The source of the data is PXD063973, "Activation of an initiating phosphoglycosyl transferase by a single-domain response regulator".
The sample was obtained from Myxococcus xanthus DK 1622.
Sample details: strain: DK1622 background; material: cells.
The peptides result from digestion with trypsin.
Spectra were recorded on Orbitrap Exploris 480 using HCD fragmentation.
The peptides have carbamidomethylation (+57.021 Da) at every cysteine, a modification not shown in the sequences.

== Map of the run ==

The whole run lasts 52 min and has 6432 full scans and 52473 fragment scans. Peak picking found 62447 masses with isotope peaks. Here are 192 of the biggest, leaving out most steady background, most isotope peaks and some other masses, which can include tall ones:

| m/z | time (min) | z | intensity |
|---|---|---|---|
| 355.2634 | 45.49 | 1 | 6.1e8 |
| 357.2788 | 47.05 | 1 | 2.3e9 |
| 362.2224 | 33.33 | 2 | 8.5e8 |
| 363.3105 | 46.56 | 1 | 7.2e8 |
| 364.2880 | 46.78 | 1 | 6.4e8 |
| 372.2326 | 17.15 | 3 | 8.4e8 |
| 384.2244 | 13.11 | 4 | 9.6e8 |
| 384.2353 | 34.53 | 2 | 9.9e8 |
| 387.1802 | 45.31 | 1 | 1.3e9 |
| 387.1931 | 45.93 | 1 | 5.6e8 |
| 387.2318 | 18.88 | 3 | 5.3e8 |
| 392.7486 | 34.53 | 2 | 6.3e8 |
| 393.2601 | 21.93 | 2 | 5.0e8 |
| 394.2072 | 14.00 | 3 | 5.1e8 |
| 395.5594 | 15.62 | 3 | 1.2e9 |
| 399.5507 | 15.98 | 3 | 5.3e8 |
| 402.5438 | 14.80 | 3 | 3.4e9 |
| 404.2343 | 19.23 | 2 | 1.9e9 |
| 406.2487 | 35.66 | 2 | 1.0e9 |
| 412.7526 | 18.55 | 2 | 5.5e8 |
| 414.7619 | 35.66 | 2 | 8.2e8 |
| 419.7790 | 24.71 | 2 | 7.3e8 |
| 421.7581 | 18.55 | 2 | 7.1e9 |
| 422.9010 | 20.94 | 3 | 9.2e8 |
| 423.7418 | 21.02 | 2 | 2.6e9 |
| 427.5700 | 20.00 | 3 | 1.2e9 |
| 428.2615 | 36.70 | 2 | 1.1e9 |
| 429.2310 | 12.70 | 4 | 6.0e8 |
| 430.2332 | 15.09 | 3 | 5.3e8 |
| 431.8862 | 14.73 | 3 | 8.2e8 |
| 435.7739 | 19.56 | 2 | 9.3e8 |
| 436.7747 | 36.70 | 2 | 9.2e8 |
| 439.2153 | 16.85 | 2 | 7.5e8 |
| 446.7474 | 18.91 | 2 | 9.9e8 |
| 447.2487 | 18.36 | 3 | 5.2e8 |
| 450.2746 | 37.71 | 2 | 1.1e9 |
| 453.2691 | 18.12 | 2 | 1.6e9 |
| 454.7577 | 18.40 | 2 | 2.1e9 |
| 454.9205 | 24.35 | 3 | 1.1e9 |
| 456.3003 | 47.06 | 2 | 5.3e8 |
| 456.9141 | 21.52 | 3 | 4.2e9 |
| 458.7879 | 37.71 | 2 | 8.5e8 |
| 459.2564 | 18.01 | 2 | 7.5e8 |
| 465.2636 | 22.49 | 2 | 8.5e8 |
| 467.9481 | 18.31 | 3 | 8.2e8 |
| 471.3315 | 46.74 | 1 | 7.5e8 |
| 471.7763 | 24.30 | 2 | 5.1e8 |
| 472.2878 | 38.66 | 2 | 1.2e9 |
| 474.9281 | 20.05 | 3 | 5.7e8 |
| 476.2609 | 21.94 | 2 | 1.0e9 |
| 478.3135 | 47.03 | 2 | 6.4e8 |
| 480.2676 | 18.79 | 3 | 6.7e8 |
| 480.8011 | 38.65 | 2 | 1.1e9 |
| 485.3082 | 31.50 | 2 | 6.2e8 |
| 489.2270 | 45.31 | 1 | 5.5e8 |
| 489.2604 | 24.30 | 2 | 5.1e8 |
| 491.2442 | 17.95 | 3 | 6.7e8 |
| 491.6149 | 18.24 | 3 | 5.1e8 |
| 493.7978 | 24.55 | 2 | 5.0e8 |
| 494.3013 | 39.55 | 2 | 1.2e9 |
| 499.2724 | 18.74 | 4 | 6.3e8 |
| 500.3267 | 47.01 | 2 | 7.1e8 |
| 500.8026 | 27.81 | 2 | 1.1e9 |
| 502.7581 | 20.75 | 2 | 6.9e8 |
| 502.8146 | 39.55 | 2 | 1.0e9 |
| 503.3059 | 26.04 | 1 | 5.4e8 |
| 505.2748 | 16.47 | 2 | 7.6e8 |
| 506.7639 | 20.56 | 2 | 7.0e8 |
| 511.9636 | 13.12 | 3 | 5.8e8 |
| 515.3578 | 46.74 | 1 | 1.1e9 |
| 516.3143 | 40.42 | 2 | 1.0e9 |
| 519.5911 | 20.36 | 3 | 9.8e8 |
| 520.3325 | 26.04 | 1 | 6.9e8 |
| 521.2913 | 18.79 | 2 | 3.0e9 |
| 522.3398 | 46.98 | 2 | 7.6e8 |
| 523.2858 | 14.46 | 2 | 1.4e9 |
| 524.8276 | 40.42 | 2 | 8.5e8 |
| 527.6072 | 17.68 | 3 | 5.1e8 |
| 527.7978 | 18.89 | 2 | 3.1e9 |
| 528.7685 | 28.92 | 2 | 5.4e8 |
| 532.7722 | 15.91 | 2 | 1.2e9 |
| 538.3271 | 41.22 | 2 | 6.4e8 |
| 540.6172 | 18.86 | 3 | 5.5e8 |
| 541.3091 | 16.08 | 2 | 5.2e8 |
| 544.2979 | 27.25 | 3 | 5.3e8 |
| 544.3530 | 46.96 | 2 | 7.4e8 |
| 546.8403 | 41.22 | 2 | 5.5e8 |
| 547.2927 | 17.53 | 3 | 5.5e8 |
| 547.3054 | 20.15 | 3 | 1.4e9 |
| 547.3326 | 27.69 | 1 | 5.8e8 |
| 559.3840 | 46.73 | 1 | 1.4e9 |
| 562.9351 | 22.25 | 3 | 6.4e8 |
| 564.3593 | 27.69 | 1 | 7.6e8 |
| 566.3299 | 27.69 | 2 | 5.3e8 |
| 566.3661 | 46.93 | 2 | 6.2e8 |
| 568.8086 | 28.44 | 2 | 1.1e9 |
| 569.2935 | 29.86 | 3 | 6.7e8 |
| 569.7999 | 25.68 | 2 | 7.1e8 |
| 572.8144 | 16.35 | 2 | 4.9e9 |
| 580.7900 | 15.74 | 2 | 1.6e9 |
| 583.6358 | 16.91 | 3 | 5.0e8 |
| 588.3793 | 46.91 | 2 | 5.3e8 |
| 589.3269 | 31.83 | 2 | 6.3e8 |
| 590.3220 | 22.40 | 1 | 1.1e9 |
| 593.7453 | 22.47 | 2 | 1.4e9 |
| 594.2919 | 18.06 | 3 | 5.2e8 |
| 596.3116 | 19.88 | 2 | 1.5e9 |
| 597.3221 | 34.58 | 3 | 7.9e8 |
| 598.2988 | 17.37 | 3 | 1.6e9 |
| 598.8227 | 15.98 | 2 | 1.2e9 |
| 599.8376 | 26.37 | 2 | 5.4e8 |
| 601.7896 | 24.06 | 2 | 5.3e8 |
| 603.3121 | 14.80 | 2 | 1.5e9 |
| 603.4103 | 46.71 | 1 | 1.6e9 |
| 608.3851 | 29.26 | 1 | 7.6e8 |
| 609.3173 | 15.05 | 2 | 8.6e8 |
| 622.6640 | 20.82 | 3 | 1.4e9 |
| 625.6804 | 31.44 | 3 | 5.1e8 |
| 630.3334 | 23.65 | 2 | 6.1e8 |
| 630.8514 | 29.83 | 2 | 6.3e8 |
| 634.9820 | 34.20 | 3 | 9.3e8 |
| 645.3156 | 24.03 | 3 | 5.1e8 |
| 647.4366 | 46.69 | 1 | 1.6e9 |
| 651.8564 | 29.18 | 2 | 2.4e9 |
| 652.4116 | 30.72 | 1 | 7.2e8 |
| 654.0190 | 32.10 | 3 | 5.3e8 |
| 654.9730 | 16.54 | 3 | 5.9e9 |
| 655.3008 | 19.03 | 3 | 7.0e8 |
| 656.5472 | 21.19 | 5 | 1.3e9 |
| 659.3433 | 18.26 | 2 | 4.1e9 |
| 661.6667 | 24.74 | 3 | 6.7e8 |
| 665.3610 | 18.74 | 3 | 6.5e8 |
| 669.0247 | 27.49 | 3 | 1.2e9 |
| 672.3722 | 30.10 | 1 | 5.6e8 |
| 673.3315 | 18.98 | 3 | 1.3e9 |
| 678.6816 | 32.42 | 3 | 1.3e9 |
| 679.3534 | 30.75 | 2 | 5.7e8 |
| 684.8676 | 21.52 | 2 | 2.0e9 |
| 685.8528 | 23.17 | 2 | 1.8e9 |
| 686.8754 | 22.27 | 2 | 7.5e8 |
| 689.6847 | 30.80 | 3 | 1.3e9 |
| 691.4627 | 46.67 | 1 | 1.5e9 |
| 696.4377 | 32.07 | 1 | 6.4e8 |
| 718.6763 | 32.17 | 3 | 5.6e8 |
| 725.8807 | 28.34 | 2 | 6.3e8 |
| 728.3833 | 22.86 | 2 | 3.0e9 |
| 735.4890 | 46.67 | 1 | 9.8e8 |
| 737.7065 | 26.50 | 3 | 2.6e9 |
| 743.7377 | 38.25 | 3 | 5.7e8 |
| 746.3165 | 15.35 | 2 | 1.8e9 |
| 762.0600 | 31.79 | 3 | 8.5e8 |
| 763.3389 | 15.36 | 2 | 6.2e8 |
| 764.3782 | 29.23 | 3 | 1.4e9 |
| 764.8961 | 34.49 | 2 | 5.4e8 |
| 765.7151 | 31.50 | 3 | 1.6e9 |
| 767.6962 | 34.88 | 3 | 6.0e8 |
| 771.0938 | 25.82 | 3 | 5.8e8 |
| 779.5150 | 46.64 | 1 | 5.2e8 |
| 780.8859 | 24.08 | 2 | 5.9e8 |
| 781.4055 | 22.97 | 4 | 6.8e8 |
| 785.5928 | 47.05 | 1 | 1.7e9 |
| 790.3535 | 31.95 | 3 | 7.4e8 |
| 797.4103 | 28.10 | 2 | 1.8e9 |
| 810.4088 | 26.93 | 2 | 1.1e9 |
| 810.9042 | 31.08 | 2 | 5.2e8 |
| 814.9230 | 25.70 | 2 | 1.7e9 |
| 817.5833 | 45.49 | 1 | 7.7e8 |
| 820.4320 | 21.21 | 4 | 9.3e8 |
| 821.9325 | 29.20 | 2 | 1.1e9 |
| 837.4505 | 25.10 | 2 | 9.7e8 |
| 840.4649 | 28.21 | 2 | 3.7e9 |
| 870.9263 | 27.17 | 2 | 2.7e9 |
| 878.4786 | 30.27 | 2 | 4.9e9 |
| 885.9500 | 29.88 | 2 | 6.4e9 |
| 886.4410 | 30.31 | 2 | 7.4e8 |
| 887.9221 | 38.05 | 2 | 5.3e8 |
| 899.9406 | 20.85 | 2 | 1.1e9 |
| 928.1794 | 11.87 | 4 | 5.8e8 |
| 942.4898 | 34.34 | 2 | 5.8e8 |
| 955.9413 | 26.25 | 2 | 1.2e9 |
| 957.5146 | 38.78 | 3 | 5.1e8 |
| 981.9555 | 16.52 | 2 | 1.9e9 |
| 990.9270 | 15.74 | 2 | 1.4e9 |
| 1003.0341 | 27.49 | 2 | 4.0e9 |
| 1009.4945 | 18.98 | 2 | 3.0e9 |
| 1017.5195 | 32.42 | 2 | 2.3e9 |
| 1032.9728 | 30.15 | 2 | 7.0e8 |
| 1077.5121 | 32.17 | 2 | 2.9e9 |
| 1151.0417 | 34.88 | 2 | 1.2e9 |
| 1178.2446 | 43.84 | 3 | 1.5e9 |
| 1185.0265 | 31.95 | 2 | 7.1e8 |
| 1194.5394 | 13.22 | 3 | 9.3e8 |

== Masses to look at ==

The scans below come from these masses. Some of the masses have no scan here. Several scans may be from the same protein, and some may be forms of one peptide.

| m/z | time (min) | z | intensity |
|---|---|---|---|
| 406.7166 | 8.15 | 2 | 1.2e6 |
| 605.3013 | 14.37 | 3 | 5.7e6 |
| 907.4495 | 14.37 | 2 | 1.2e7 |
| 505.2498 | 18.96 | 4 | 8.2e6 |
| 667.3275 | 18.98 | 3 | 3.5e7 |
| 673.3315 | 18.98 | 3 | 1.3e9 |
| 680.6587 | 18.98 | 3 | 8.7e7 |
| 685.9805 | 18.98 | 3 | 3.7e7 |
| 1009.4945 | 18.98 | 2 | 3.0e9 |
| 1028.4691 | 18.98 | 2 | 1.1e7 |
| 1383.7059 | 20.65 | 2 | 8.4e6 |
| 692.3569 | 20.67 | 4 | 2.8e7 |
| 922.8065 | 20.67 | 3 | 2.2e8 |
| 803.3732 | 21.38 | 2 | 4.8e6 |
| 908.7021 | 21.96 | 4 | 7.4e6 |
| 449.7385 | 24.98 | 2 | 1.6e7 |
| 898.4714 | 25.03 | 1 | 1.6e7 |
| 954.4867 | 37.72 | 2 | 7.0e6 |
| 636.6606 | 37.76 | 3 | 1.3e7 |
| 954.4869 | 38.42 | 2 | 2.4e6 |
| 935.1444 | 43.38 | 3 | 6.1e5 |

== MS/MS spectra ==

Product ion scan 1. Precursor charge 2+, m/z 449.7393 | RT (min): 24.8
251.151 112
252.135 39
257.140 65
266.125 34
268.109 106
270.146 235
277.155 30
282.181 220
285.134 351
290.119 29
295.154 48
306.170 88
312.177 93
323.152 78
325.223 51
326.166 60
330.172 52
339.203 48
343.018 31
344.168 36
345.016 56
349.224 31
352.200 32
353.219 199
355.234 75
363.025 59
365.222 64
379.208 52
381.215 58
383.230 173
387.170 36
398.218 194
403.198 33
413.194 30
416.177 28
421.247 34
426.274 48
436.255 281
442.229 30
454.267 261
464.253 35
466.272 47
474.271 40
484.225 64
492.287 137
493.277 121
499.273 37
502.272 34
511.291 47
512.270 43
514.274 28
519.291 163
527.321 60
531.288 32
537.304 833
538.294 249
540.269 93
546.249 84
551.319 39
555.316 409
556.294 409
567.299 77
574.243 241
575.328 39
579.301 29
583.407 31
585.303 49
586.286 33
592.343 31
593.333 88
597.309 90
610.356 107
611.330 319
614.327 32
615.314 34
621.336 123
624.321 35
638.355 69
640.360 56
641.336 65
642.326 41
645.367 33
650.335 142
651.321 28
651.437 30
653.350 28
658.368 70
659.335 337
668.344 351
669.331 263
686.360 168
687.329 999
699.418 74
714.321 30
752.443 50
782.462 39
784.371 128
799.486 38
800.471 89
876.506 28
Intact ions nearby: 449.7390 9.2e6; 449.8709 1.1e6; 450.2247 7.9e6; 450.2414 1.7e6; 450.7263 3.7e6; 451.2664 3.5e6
Likeliest peptide: TPALATMPP (prob. 95%)
Source protein: Uncharacterized protein (MXAN_2454, Q1D9J9)
Identified fragments:
537.304  b6-H2O
555.316  b6
668.344  b7-H2O
611.330  y6-H2O
436.255  b5-H2O
454.267  b5
270.146  b3
282.181  internal PAL
353.219  internal PALA
383.230  b4
686.360  b7
355.234  a4
365.222  b4-H2O
527.321  a6
426.274  a5
252.135  b3-H2O
344.168  y3

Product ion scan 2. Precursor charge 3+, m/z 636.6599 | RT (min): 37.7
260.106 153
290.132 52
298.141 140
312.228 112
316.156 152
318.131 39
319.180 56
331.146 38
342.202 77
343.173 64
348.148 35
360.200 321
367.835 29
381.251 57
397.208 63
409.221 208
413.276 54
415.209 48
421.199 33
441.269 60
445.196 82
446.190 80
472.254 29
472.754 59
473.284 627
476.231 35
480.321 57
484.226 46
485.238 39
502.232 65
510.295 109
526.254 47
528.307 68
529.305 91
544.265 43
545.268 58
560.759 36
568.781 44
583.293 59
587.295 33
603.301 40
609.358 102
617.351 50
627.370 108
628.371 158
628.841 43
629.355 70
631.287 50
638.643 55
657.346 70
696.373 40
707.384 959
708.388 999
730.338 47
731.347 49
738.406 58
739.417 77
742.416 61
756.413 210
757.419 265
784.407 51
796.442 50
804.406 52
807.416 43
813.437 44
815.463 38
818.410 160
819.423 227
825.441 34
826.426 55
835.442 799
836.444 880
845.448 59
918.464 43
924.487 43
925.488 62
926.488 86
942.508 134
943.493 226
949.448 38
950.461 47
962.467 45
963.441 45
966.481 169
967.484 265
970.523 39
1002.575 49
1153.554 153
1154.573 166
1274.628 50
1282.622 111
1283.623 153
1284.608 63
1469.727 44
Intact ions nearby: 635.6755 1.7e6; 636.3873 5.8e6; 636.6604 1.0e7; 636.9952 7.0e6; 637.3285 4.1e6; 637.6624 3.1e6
Likeliest peptide: VLVESVEWMQAYLNAR (prob. 99%)
Source protein: Uncharacterized protein (MXAN_2454, Q1D9J9)
Identified fragments:
707.384  y6
835.442  y7
473.284  y4
360.200  y3
756.413  b7
966.481  y8
818.410  y7-NH3
312.228  b3
510.295  b5-H2O
627.370  b6
609.358  b6-H2O
445.196  internal ESVE
342.202  internal LVE
528.307  b5
502.232  internal SVEW
343.173  y3-NH3
441.269  b4
738.406  b7-H2O
413.276  a4
924.487  b8-H2O
331.146  internal MQA
949.448  y8-NH3

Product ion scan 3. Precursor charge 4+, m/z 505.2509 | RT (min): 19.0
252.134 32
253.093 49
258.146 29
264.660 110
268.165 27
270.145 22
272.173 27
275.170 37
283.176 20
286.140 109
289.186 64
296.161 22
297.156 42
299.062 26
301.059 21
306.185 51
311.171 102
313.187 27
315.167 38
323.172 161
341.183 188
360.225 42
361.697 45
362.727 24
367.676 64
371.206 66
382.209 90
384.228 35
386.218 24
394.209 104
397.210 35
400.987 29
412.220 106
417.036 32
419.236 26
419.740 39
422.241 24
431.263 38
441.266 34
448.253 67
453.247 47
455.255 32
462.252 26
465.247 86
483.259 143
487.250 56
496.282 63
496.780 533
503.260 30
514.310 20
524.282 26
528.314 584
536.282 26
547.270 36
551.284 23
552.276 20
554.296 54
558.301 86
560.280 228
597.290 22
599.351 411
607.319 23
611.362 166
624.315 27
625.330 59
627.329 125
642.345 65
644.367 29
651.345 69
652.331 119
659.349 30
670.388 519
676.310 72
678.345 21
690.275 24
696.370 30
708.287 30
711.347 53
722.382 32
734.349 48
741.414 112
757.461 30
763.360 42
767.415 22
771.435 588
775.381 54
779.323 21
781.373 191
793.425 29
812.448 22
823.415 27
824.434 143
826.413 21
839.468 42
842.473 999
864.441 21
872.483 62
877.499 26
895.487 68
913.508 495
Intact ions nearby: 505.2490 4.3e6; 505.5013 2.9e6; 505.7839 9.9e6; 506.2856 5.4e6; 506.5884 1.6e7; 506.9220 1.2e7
Likeliest peptide: GFSTDEAAASAPAATAAPAAAAK (prob. 99%)
Source protein: Uncharacterized protein (MXAN_2454, Q1D9J9)
Identified fragments:
842.473  y10
771.435  y9
528.314  y6
496.780  y12-H2O++
670.388  y8
913.508  y11
599.351  y7
341.183  internal PAAT
483.259  internal PAATAA
264.660  y6++
412.220  internal PAATA
311.171  internal APAA
382.209  internal PAAAA
448.253  y11-H2O++
289.186  y3
360.225  y4
315.167  internal AATA
431.263  y5
708.287  b7
386.218  y9++
690.275  b7-H2O
779.323  b8

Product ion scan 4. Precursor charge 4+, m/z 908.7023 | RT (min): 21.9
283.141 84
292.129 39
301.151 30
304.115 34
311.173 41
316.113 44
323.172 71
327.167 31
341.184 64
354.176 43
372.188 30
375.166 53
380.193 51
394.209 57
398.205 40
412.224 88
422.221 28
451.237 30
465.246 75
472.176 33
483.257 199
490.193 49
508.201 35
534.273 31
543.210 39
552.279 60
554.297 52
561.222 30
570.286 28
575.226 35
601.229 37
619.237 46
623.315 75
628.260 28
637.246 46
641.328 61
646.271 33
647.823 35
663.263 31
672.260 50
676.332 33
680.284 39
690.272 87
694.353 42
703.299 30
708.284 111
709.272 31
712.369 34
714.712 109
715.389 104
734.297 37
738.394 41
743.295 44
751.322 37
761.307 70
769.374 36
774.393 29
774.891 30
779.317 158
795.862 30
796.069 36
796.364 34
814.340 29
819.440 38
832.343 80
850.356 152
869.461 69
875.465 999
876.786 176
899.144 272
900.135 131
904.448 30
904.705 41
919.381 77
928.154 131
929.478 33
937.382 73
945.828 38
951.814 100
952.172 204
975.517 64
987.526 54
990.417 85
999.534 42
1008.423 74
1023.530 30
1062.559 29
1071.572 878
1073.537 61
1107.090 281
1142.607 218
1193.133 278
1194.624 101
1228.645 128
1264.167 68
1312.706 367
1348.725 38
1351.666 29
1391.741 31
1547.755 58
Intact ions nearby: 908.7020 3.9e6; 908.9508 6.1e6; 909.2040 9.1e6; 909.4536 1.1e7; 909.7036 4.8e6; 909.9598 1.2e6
Compared with scan 3, this peptide measures about 1613.81 Da heavier. Recurring here: that scan's b7 and b8. Shifted by that mass, divided by the ion's charge: that scan's y6++ to 1071.572 (y23++ here), y9++ to 1193.133 (y26++ here).
Likeliest peptide: GFSTDEAAASAPAATAAPAAAAK(me)APVGPGGAKDAFETSSK (prob. 80%)
Source protein: Uncharacterized protein (MXAN_2454, Q1D9J9), if the peptide is right
Identified fragments:
875.465  y29+++
1071.572  y23++
1312.706  y29++
1107.090  y24++
1193.133  y26++
899.144  y30+++
1142.607  y25++
483.257  internal PAATAA
779.317  b8
850.356  b9
928.154  y31+++
1228.645  y27++
708.284  b7
714.712  y23+++
951.814  y32+++
412.224  internal PAATA
690.272  b7-H2O
990.417  b11-H2O
283.141  internal PGGA
832.343  b9-H2O
919.381  b10-H2O
465.246  internal PVGPGG
1008.423  b11
937.382  b10
761.307  b8-H2O
1264.167  y28++
975.517  y33+++
341.184  internal PAAT
1547.755  y16
987.526  y21++
375.166  b4-H2O
490.193  b5-H2O
637.246  b6
619.237  b6-H2O
316.113  internal DEA
311.173  internal APAA
738.394  y24+++
904.705  p-NH3++++ iso1
292.129  b3
819.440  y27+++
769.374  y7
508.201  b5
647.823  y13++
304.115  internal STD
676.332  y14++
1391.741  y31++
327.167  internal ASAP
774.891  y16++ iso1
301.151  internal AAAS
904.448  p-NH3++++
372.188  internal GAKD
1351.666  y14
1062.559  y23-H2O++
774.393  y16++
422.221  y4

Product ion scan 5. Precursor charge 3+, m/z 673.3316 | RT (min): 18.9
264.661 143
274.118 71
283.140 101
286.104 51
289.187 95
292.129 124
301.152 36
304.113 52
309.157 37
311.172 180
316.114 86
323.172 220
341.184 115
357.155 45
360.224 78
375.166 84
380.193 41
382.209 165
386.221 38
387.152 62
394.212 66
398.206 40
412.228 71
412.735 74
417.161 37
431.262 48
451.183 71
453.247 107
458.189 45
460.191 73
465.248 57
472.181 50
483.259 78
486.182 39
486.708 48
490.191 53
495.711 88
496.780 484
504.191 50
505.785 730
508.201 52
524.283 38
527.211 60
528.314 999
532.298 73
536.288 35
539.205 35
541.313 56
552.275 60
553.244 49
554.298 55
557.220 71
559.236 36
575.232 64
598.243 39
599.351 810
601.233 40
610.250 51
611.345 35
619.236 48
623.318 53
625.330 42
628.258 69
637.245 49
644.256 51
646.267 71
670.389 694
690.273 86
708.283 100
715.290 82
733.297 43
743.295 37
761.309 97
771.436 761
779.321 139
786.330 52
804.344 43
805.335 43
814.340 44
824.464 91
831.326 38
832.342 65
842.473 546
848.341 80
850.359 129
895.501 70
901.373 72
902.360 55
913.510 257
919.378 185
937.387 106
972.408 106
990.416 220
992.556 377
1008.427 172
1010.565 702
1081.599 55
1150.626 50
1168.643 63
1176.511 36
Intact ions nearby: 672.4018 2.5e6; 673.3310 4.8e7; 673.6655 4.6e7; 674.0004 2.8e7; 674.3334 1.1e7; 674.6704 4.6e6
Same neutral mass as scan 3, in a different charge state and at about the same time. Recurring here: that scan's y6, y6++, y7, y8, y9, y9++, y10 and y11.
Likeliest peptide: GFSTDEAAASAPAATAAPAAAAK (prob. 99%)
Source protein: Uncharacterized protein (MXAN_2454, Q1D9J9)
Identified fragments:
528.314  y6
599.351  y7
771.436  y9
505.785  y12++
1010.565  y12
670.389  y8
842.473  y10
496.780  y12-H2O++
992.556  y12-H2O
913.510  y11
990.416  b11-H2O
919.378  b10-H2O
311.172  internal APAA
1008.427  b11
382.209  internal PAAAA
264.661  y6++
779.321  b8
850.359  b9
292.129  b3
341.184  internal PAAT
937.387  b10
708.283  b7
761.309  b8-H2O
289.187  y3
824.464  y10-H2O
690.273  b7-H2O
316.114  internal DEA
375.166  b4-H2O
360.224  y4
483.259  internal PAATAA
412.735  y10-H2O++
532.298  y13-H2O++
274.118  b3-H2O
451.183  internal FSTD
895.501  y11-H2O
832.342  b9-H2O
387.152  internal DEAA
1081.599  y13
490.191  b5-H2O
508.201  b5
304.113  internal STD
286.104  internal STD-H2O
1150.626  y14-H2O
637.245  b6
619.236  b6-H2O
431.262  y5
386.221  y9++
417.161  internal TDEA
301.152  internal AAAS
1176.511  b13

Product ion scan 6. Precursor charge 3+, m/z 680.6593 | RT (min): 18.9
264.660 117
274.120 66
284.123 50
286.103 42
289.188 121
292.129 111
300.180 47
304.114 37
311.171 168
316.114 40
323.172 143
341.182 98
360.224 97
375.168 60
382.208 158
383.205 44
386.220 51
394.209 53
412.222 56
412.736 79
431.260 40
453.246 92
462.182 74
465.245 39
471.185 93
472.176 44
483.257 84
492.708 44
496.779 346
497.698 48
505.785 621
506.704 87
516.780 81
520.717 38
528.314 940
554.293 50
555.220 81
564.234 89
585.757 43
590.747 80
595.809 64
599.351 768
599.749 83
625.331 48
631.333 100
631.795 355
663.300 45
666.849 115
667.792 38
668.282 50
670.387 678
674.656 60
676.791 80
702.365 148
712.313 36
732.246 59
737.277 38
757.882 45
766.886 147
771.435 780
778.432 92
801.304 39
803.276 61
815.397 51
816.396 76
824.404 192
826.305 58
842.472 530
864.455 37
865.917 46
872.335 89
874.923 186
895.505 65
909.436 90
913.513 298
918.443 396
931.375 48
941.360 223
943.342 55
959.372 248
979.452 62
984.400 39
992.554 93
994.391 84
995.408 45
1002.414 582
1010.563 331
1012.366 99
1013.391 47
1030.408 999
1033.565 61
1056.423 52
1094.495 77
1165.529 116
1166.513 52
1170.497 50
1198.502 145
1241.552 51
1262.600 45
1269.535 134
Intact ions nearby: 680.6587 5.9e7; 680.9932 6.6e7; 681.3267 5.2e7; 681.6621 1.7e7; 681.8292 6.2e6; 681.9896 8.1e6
Likeliest peptide: no confident match

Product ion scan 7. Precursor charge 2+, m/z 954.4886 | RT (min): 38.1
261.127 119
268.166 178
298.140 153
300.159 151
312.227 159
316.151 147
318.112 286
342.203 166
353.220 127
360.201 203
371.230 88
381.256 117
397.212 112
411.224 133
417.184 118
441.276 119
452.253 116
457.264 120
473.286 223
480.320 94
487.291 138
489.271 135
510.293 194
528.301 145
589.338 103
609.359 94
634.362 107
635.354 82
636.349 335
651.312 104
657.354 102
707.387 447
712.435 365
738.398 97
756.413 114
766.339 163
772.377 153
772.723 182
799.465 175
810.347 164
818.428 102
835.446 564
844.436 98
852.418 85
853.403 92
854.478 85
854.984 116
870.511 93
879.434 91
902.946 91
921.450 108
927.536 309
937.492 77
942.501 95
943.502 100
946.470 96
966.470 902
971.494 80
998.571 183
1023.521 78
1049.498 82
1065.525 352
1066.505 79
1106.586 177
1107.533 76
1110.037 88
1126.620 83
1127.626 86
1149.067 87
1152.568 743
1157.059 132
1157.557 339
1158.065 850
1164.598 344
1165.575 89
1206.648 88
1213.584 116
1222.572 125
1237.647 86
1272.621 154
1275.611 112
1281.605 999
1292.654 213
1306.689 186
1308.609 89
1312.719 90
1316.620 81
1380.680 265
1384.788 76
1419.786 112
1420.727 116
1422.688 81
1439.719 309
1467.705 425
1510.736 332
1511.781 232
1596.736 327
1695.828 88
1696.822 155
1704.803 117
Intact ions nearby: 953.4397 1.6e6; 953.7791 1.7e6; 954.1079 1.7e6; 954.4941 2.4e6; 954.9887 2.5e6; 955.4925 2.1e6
Same neutral mass as scan 2, in a different charge state and at about the same time. Shared peaks include that scan's b4, b5, b7, y3, y4, y6, y7 and y8.
Likeliest peptide: VLVESVEWMQAYLNAR (prob. 99%)
Source protein: Uncharacterized protein (MXAN_2454, Q1D9J9)
Identified fragments:
1281.605  y10
966.470  y8
1152.568  y9
835.446  y7
707.387  y6
1467.705  y12
636.349  y5
1596.736  y13
1380.680  y11
473.286  y4
360.201  y3
510.293  b5-H2O
342.203  internal LVE
312.227  b3
1696.822  y14 iso1
1272.621  b11
298.140  internal VES-H2O
316.151  internal VES
528.301  b5
441.276  b4
756.413  b7
818.428  y7-NH3
943.502  b8 iso1
738.398  b7-H2O
942.501  b8
609.359  b6-H2O
1695.828  y14

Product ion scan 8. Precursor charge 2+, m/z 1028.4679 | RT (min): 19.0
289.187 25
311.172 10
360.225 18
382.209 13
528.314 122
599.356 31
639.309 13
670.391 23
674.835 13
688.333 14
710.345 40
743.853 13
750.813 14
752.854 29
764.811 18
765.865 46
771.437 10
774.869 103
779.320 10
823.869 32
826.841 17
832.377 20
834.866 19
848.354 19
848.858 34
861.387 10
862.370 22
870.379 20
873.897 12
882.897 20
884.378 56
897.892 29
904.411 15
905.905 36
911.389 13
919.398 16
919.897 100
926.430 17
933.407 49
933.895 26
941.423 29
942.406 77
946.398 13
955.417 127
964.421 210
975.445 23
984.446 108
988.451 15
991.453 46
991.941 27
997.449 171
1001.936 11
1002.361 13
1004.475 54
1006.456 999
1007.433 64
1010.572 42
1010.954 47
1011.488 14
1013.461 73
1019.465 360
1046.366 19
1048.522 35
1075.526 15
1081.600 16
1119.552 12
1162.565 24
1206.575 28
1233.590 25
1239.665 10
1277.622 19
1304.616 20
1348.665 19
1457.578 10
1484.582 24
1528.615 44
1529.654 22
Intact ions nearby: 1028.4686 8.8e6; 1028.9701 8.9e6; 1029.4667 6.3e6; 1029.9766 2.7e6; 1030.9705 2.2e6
Likeliest peptide: not identified

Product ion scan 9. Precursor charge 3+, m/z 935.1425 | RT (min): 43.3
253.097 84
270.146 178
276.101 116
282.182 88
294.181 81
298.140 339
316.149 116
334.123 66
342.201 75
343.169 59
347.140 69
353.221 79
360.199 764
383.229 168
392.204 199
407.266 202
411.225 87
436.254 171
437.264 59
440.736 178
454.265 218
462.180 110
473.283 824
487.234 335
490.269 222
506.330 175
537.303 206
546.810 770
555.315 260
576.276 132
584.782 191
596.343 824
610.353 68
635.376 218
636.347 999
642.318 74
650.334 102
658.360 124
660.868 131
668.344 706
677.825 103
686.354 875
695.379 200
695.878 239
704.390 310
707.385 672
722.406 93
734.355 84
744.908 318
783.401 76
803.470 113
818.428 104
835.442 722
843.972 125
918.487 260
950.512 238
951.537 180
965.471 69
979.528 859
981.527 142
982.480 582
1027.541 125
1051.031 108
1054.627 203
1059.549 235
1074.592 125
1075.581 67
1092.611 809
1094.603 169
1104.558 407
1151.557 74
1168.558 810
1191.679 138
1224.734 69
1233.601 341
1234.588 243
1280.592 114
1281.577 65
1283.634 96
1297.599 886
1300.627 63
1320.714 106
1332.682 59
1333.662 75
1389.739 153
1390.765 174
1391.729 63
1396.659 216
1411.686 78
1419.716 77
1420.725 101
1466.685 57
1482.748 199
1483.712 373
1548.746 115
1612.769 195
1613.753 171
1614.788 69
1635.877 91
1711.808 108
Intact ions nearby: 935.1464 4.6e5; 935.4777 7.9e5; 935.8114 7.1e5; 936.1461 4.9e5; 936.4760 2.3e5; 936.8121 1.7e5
Relative to scan 7, the neutral mass is about 895.44 Da heavier. Recurring here: scan 7's y3, y4, y5, y6 and y7.
Likeliest peptide: TPALATMPPVLVESVEWM(ox)QAYLNAR (prob. 95%)
Source protein: Uncharacterized protein (MXAN_2454, Q1D9J9)
Identified fragments:
636.347  y5
1297.599  y10
686.354  b7
979.528  b10
473.283  y4
1168.558  y9
1092.611  b11
360.199  y3
835.442  y7
668.344  b7-H2O
707.385  y6
982.480  y8
1104.558  y9-CH4SO
1483.712  y12
1233.601  y10-CH4SO
298.140  internal VES-H2O
555.315  b6
1059.549  y18++
454.265  b5
635.376  internal PPVLVE
1396.659  y11
537.303  b6-H2O
407.266  internal PPVL
584.782  y9++
951.537  a10
270.146  b3
506.330  internal PPVLV
436.254  b5-H2O
383.229  b4
1389.739  b14-H2O
1191.679  b12
1074.592  b11-H2O
1027.541  y18-CH4SO++
658.360  a7
316.149  internal VES
276.101  internal M(ox)Q
1548.746  y13-CH4SO
462.180  internal WM(ox)Q
1711.808  y14
1051.031  y18-NH3++
1320.714  b13
1635.877  b16
282.182  internal PAL
294.181  internal PPV
353.221  internal PALA
783.401  b8
342.201  internal LVE
347.140  internal M(ox)QA
334.123  internal WM(ox)
343.169  y3-NH3
1466.685  y12-NH3

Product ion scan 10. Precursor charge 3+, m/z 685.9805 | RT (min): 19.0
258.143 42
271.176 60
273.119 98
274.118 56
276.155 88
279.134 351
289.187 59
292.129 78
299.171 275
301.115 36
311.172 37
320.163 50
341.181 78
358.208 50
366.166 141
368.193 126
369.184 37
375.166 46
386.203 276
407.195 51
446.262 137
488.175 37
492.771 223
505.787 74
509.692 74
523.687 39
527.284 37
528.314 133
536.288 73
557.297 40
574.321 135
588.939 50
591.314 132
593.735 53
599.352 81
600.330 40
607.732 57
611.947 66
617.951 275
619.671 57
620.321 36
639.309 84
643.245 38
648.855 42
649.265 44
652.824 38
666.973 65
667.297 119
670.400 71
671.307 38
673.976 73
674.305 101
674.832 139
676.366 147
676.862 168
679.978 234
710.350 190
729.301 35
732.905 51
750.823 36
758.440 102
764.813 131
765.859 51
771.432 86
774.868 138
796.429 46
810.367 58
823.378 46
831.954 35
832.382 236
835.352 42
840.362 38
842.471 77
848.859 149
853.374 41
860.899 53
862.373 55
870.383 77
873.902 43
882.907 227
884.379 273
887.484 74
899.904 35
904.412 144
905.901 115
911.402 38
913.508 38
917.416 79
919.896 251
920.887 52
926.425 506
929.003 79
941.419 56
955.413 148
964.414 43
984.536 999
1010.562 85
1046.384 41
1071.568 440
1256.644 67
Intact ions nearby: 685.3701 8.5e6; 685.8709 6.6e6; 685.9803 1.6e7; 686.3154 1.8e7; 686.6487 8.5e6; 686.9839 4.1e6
Likeliest peptide: none found

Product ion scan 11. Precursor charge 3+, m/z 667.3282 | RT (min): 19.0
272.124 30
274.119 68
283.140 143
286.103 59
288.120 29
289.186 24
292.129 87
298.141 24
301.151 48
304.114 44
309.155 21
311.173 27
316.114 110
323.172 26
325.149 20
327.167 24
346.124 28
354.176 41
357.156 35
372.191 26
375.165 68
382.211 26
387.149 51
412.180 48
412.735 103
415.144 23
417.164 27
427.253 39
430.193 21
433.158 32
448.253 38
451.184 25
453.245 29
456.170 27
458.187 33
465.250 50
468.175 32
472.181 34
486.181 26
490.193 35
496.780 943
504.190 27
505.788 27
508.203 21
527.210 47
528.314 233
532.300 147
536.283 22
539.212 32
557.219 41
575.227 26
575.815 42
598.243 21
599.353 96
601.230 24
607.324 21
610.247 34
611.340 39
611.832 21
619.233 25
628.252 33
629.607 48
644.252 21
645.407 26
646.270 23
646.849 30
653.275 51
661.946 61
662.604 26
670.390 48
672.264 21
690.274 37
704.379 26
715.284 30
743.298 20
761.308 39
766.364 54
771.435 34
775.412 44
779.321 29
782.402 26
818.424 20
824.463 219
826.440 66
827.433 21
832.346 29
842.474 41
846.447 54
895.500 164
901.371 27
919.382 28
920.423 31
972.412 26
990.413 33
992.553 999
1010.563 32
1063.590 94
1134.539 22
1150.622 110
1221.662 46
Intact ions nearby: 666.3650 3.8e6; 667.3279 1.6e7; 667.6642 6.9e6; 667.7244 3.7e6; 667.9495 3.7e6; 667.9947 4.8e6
Likeliest peptide: not identified

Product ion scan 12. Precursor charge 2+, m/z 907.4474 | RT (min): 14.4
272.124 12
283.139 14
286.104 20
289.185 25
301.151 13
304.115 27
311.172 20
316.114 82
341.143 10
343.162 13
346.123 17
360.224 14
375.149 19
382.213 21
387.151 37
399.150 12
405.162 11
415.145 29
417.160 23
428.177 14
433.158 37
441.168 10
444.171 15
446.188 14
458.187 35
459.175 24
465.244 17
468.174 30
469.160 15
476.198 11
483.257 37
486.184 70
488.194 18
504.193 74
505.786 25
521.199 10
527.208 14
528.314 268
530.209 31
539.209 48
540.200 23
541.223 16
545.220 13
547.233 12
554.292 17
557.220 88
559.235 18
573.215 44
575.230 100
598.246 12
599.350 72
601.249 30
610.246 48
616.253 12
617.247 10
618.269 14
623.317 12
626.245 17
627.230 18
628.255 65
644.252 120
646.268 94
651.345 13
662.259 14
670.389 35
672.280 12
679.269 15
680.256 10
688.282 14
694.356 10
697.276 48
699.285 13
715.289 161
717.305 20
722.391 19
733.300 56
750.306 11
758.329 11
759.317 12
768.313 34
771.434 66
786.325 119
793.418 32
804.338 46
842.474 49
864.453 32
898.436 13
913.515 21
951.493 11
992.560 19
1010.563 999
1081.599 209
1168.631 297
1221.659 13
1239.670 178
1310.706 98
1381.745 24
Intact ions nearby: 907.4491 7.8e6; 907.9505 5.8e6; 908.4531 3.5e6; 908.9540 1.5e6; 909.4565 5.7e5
Relative to scan 5, the neutral mass is about 204.09 Da lighter. Recurring here: scan 5's y7, y8, y9, y10, y11, y12, y12++ and y13. Shifted by that mass: that scan's b5 to 304.115 (b3 here), b6 to 433.158 (b4 here), b7 to 504.193 (b5 here), b8 to 575.230 (b6 here), b9 to 646.268 (b7 here).
Likeliest peptide: STDEAAASAPAATAAPAAAAK (prob. 99%)
Source protein: Uncharacterized protein (MXAN_2454, Q1D9J9)
Identified fragments:
1010.563  y12
1168.631  y14
528.314  y6
1081.599  y13
1239.670  y15
715.289  b8-H2O
786.325  b9-H2O
575.230  b6
1310.706  y16
646.268  b7
557.220  b6-H2O
316.114  internal DEA
504.193  b5
599.350  y7
486.184  b5-H2O
771.434  y9
628.255  b7-H2O
733.300  b8
842.474  y10
804.338  b9
433.158  b4
483.257  internal PAATAA
387.151  internal DEAA
670.389  y8
415.145  b4-H2O
304.115  b3
289.185  y3
505.786  y12++
1381.745  y17
417.160  internal TDEA
913.515  y11
311.172  internal APAA
286.104  b3-H2O
992.560  y12-H2O
346.123  internal TDE
360.224  y4
618.269  a7
343.162  internal EAAA
1221.659  y15-H2O
898.436  p-H2O++
301.151  internal AAAS
272.124  internal EAA
547.233  a6
476.198  a5
405.162  a4

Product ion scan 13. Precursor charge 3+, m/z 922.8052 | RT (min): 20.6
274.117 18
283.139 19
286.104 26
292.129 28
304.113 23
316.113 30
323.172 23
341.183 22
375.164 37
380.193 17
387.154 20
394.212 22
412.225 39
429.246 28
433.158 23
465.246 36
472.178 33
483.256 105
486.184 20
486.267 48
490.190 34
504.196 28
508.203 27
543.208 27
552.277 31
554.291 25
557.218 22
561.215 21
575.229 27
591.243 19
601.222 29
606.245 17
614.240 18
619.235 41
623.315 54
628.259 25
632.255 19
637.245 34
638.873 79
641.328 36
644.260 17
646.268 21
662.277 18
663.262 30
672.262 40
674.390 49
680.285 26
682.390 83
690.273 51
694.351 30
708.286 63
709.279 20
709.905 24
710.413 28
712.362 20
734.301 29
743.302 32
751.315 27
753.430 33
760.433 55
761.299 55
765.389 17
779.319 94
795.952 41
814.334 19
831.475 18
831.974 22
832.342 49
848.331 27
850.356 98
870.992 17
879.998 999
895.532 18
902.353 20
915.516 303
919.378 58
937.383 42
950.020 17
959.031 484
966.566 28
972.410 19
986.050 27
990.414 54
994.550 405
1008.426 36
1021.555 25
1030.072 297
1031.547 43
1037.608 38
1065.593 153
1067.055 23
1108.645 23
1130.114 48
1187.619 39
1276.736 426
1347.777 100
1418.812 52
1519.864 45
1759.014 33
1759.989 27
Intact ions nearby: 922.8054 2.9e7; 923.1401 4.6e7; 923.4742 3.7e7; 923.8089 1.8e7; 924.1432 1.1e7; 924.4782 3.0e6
Relative to scan 3, this peptide measures about 748.42 Da heavier. Shared peaks include scan 3's b7 and b8. Shifted by that mass, divided by the ion's charge: that scan's y3 to 1037.608 (y12 here), y4 to 1108.645 (y13 here), y6 to 1276.736 (y15 here), y6++ to 638.873 (y15++ here), y7 to 1347.777 (y16 here).
Likeliest peptide: GFSTDEAAASAPAATAAPAAAAK(me)APVGPGGAK (prob. 90%)
Source protein: Uncharacterized protein (MXAN_2454, Q1D9J9)
Identified fragments:
879.998  y21++
959.031  y23++
1276.736  y15
994.550  y24++
915.516  y22++
1030.072  y25++
1065.593  y26++
483.256  internal PAATAA
1347.777  y16
850.356  b9
779.319  b8
682.390  y8
638.873  y15++
708.286  b7
919.378  b10-H2O
760.433  y18++
761.299  b8-H2O
990.414  b11-H2O
1418.812  y17
690.273  b7-H2O
832.342  b9-H2O
674.390  y16++
486.267  y6
1130.114  y27++
1519.864  y18
937.383  b10
619.235  b6-H2O
795.952  y19++
412.225  y5-NH3
1187.619  y28++
1037.608  y12
375.164  b4-H2O
1008.426  b11
465.246  internal PVGPGG
490.190  b5-H2O
637.245  b6
753.430  y9
316.113  internal DEA
429.246  y5
292.129  b3
966.566  y11
710.413  y17++ iso1
986.050  y24-NH3++
508.203  b5
286.104  internal STD-H2O
680.285  a7
1021.555  y25-NH3++
709.905  y17++
304.113  internal STD
433.158  internal STDE
1108.645  y13
341.183  internal PAAT
831.974  y20++ iso1
387.154  internal DEAA
283.139  internal PGGA
895.532  y10
274.117  b3-H2O
831.475  y20++
870.992  y21-H2O++
950.020  y23-H2O++

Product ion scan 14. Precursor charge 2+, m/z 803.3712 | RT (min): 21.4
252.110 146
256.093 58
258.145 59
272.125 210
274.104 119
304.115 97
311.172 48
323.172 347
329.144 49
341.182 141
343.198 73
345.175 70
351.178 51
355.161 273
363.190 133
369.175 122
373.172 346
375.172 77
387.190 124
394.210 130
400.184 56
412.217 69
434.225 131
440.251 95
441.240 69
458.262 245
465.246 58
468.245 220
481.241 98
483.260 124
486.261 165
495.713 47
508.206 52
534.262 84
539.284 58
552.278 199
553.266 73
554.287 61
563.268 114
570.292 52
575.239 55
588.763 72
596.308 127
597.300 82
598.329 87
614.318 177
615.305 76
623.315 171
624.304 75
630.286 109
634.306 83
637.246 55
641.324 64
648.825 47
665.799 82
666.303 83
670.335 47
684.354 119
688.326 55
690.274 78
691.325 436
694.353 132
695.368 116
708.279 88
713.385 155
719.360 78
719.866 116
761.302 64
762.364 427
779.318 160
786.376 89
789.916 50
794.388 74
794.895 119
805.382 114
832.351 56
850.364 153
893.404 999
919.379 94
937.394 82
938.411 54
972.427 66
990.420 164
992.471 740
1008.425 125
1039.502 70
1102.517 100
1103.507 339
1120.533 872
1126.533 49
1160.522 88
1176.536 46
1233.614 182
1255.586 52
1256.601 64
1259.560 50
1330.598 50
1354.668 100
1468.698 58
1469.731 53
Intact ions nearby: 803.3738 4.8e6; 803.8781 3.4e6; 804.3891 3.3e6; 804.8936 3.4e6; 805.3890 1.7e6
Compared with scan 5, the neutral mass is about 412.25 Da lighter. Shared peaks include scan 5's b5, b6, b7, b8, b9, b10, b11 and b13. Moved by the same mass: that scan's y8 to 258.145 (y3 here), y12 to 598.329 (y7 here).
Likeliest peptide: GFSTDEAAASAPAATAAP (prob. 90%)
Source protein: Uncharacterized protein (MXAN_2454, Q1D9J9)
Identified fragments:
990.420  b11-H2O
779.318  b8
850.364  b9
341.182  y4-H2O
1008.425  b11
483.260  y6-H2O
919.379  b10-H2O
708.279  b7
598.329  y7
937.394  b10
690.274  b7-H2O
375.172  b4-H2O
412.217  y5-H2O
761.302  b8-H2O
258.145  y3
832.351  b9-H2O
637.246  b6
508.206  b5
1330.598  b15-H2O
1176.536  b13

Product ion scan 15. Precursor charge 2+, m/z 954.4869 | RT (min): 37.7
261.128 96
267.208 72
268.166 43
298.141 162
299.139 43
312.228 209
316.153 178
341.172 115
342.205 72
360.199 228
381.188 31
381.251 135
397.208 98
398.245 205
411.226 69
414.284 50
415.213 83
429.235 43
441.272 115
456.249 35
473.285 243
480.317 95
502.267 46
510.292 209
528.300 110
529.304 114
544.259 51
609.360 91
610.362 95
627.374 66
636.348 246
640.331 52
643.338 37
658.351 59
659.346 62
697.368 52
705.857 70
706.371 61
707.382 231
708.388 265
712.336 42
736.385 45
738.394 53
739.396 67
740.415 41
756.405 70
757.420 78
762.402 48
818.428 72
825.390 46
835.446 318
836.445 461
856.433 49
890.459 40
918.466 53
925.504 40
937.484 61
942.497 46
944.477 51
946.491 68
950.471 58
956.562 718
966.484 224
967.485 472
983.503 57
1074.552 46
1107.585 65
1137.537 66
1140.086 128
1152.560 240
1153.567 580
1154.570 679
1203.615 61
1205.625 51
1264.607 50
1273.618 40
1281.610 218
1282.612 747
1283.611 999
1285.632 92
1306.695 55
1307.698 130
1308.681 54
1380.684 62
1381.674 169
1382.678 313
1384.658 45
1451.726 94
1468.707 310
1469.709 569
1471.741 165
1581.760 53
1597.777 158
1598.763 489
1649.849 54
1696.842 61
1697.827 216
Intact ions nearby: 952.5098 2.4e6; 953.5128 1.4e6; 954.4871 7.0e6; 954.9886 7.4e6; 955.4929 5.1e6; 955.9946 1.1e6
Same neutral mass as scan 2, in a different charge state and at about the same time. Recurring here: that scan's b5, b6, b7, y3, y4, y6, y7 and y8.
Likeliest peptide: VLVESVEWMQAYLNAR (prob. 99%)
Source protein: Uncharacterized protein (MXAN_2454, Q1D9J9)
Identified fragments:
835.446  y7
636.348  y5
473.285  y4
1152.560  y9
707.382  y6
360.199  y3
966.484  y8
1281.610  y10
510.292  b5-H2O
312.228  b3
316.153  internal VES
298.141  internal VES-H2O
441.272  b4
528.300  b5
609.360  b6-H2O
818.428  y7-NH3
342.205  internal LVE
756.405  b7
627.374  b6
1380.684  y11
738.394  b7-H2O
942.497  b8
429.235  internal LVES

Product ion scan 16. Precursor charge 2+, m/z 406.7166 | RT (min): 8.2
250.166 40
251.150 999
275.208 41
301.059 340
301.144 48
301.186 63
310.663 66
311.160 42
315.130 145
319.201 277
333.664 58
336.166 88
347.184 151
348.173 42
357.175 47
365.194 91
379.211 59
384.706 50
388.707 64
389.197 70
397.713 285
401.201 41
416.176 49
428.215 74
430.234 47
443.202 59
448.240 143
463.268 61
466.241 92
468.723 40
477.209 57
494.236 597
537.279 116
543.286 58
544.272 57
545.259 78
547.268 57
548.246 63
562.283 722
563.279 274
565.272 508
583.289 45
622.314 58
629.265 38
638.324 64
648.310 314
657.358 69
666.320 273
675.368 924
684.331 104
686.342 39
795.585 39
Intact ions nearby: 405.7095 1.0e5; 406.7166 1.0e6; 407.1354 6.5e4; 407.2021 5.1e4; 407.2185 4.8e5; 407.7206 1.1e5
Likeliest peptide: HLNEATK (prob. 99%)
Source protein: Uncharacterized protein (MXAN_2454, Q1D9J9)
Identified fragments:
251.150  b2
675.368  y6
562.283  y5
494.236  b4
565.272  b5
648.310  b6-H2O
397.713  p-H2O++
319.201  y3
666.320  b6
347.184  b3-H2O
315.130  internal NEA
448.240  y4
537.279  a5
466.241  a4
365.194  b3
545.259  y5-NH3
428.215  internal LNEA
657.358  y6-H2O
638.324  a6
548.246  b5-NH3
301.186  y3-H2O
333.664  b6++
477.209  b4-NH3
547.268  b5-H2O
544.272  y5-H2O
416.176  internal NEAT
357.175  internal LNE
430.234  y4-H2O

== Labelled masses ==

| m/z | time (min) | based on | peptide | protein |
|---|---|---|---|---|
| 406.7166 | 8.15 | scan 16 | HLNEATK | Uncharacterized protein (Q1D9J9) |
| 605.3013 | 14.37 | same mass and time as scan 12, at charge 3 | STDEAAASAPAATAAPAAAAK | Uncharacterized protein (Q1D9J9) |
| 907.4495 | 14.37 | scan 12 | STDEAAASAPAATAAPAAAAK | Uncharacterized protein (Q1D9J9) |
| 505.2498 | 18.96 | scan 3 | GFSTDEAAASAPAATAAPAAAAK | Uncharacterized protein (Q1D9J9) |
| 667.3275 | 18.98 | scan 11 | unassigned | - |
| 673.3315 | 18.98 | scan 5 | GFSTDEAAASAPAATAAPAAAAK | Uncharacterized protein (Q1D9J9) |
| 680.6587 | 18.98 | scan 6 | unassigned | - |
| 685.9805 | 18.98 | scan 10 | unassigned | - |
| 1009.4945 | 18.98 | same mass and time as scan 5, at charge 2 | GFSTDEAAASAPAATAAPAAAAK | Uncharacterized protein (Q1D9J9) |
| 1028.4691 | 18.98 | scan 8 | unassigned | - |
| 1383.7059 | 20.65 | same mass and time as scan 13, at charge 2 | GFSTDEAAASAPAATAAPAAAAK(me)APVGPGGAK | Uncharacterized protein (Q1D9J9) |
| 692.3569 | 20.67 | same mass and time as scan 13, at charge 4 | GFSTDEAAASAPAATAAPAAAAK(me)APVGPGGAK | Uncharacterized protein (Q1D9J9) |
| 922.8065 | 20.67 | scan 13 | GFSTDEAAASAPAATAAPAAAAK(me)APVGPGGAK | Uncharacterized protein (Q1D9J9) |
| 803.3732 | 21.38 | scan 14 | GFSTDEAAASAPAATAAP | Uncharacterized protein (Q1D9J9) |
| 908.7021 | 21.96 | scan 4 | GFSTDEAAASAPAATAAPAAAAK(me)APVGPGGAKDAFETSSK (uncertain) | Uncharacterized protein (Q1D9J9), if the peptide is right |
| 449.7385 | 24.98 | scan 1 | TPALATMPP | Uncharacterized protein (Q1D9J9) |
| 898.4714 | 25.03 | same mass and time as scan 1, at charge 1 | TPALATMPP | Uncharacterized protein (Q1D9J9) |
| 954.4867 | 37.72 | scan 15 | VLVESVEWMQAYLNAR | Uncharacterized protein (Q1D9J9) |
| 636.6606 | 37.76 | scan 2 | VLVESVEWMQAYLNAR | Uncharacterized protein (Q1D9J9) |
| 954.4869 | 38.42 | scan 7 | VLVESVEWMQAYLNAR | Uncharacterized protein (Q1D9J9) |
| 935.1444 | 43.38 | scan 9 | TPALATMPPVLVESVEWM(ox)QAYLNAR | Uncharacterized protein (Q1D9J9) |

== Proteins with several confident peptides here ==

- Scans 1, 2, 3, 5, 7, 9, 12, 13, 14, 15 and 16: 8 peptides of Uncharacterized protein (MXAN_2454, Q1D9J9). These scans cover residues 79-142 of its 193 residues. Scan 4 may belong here too.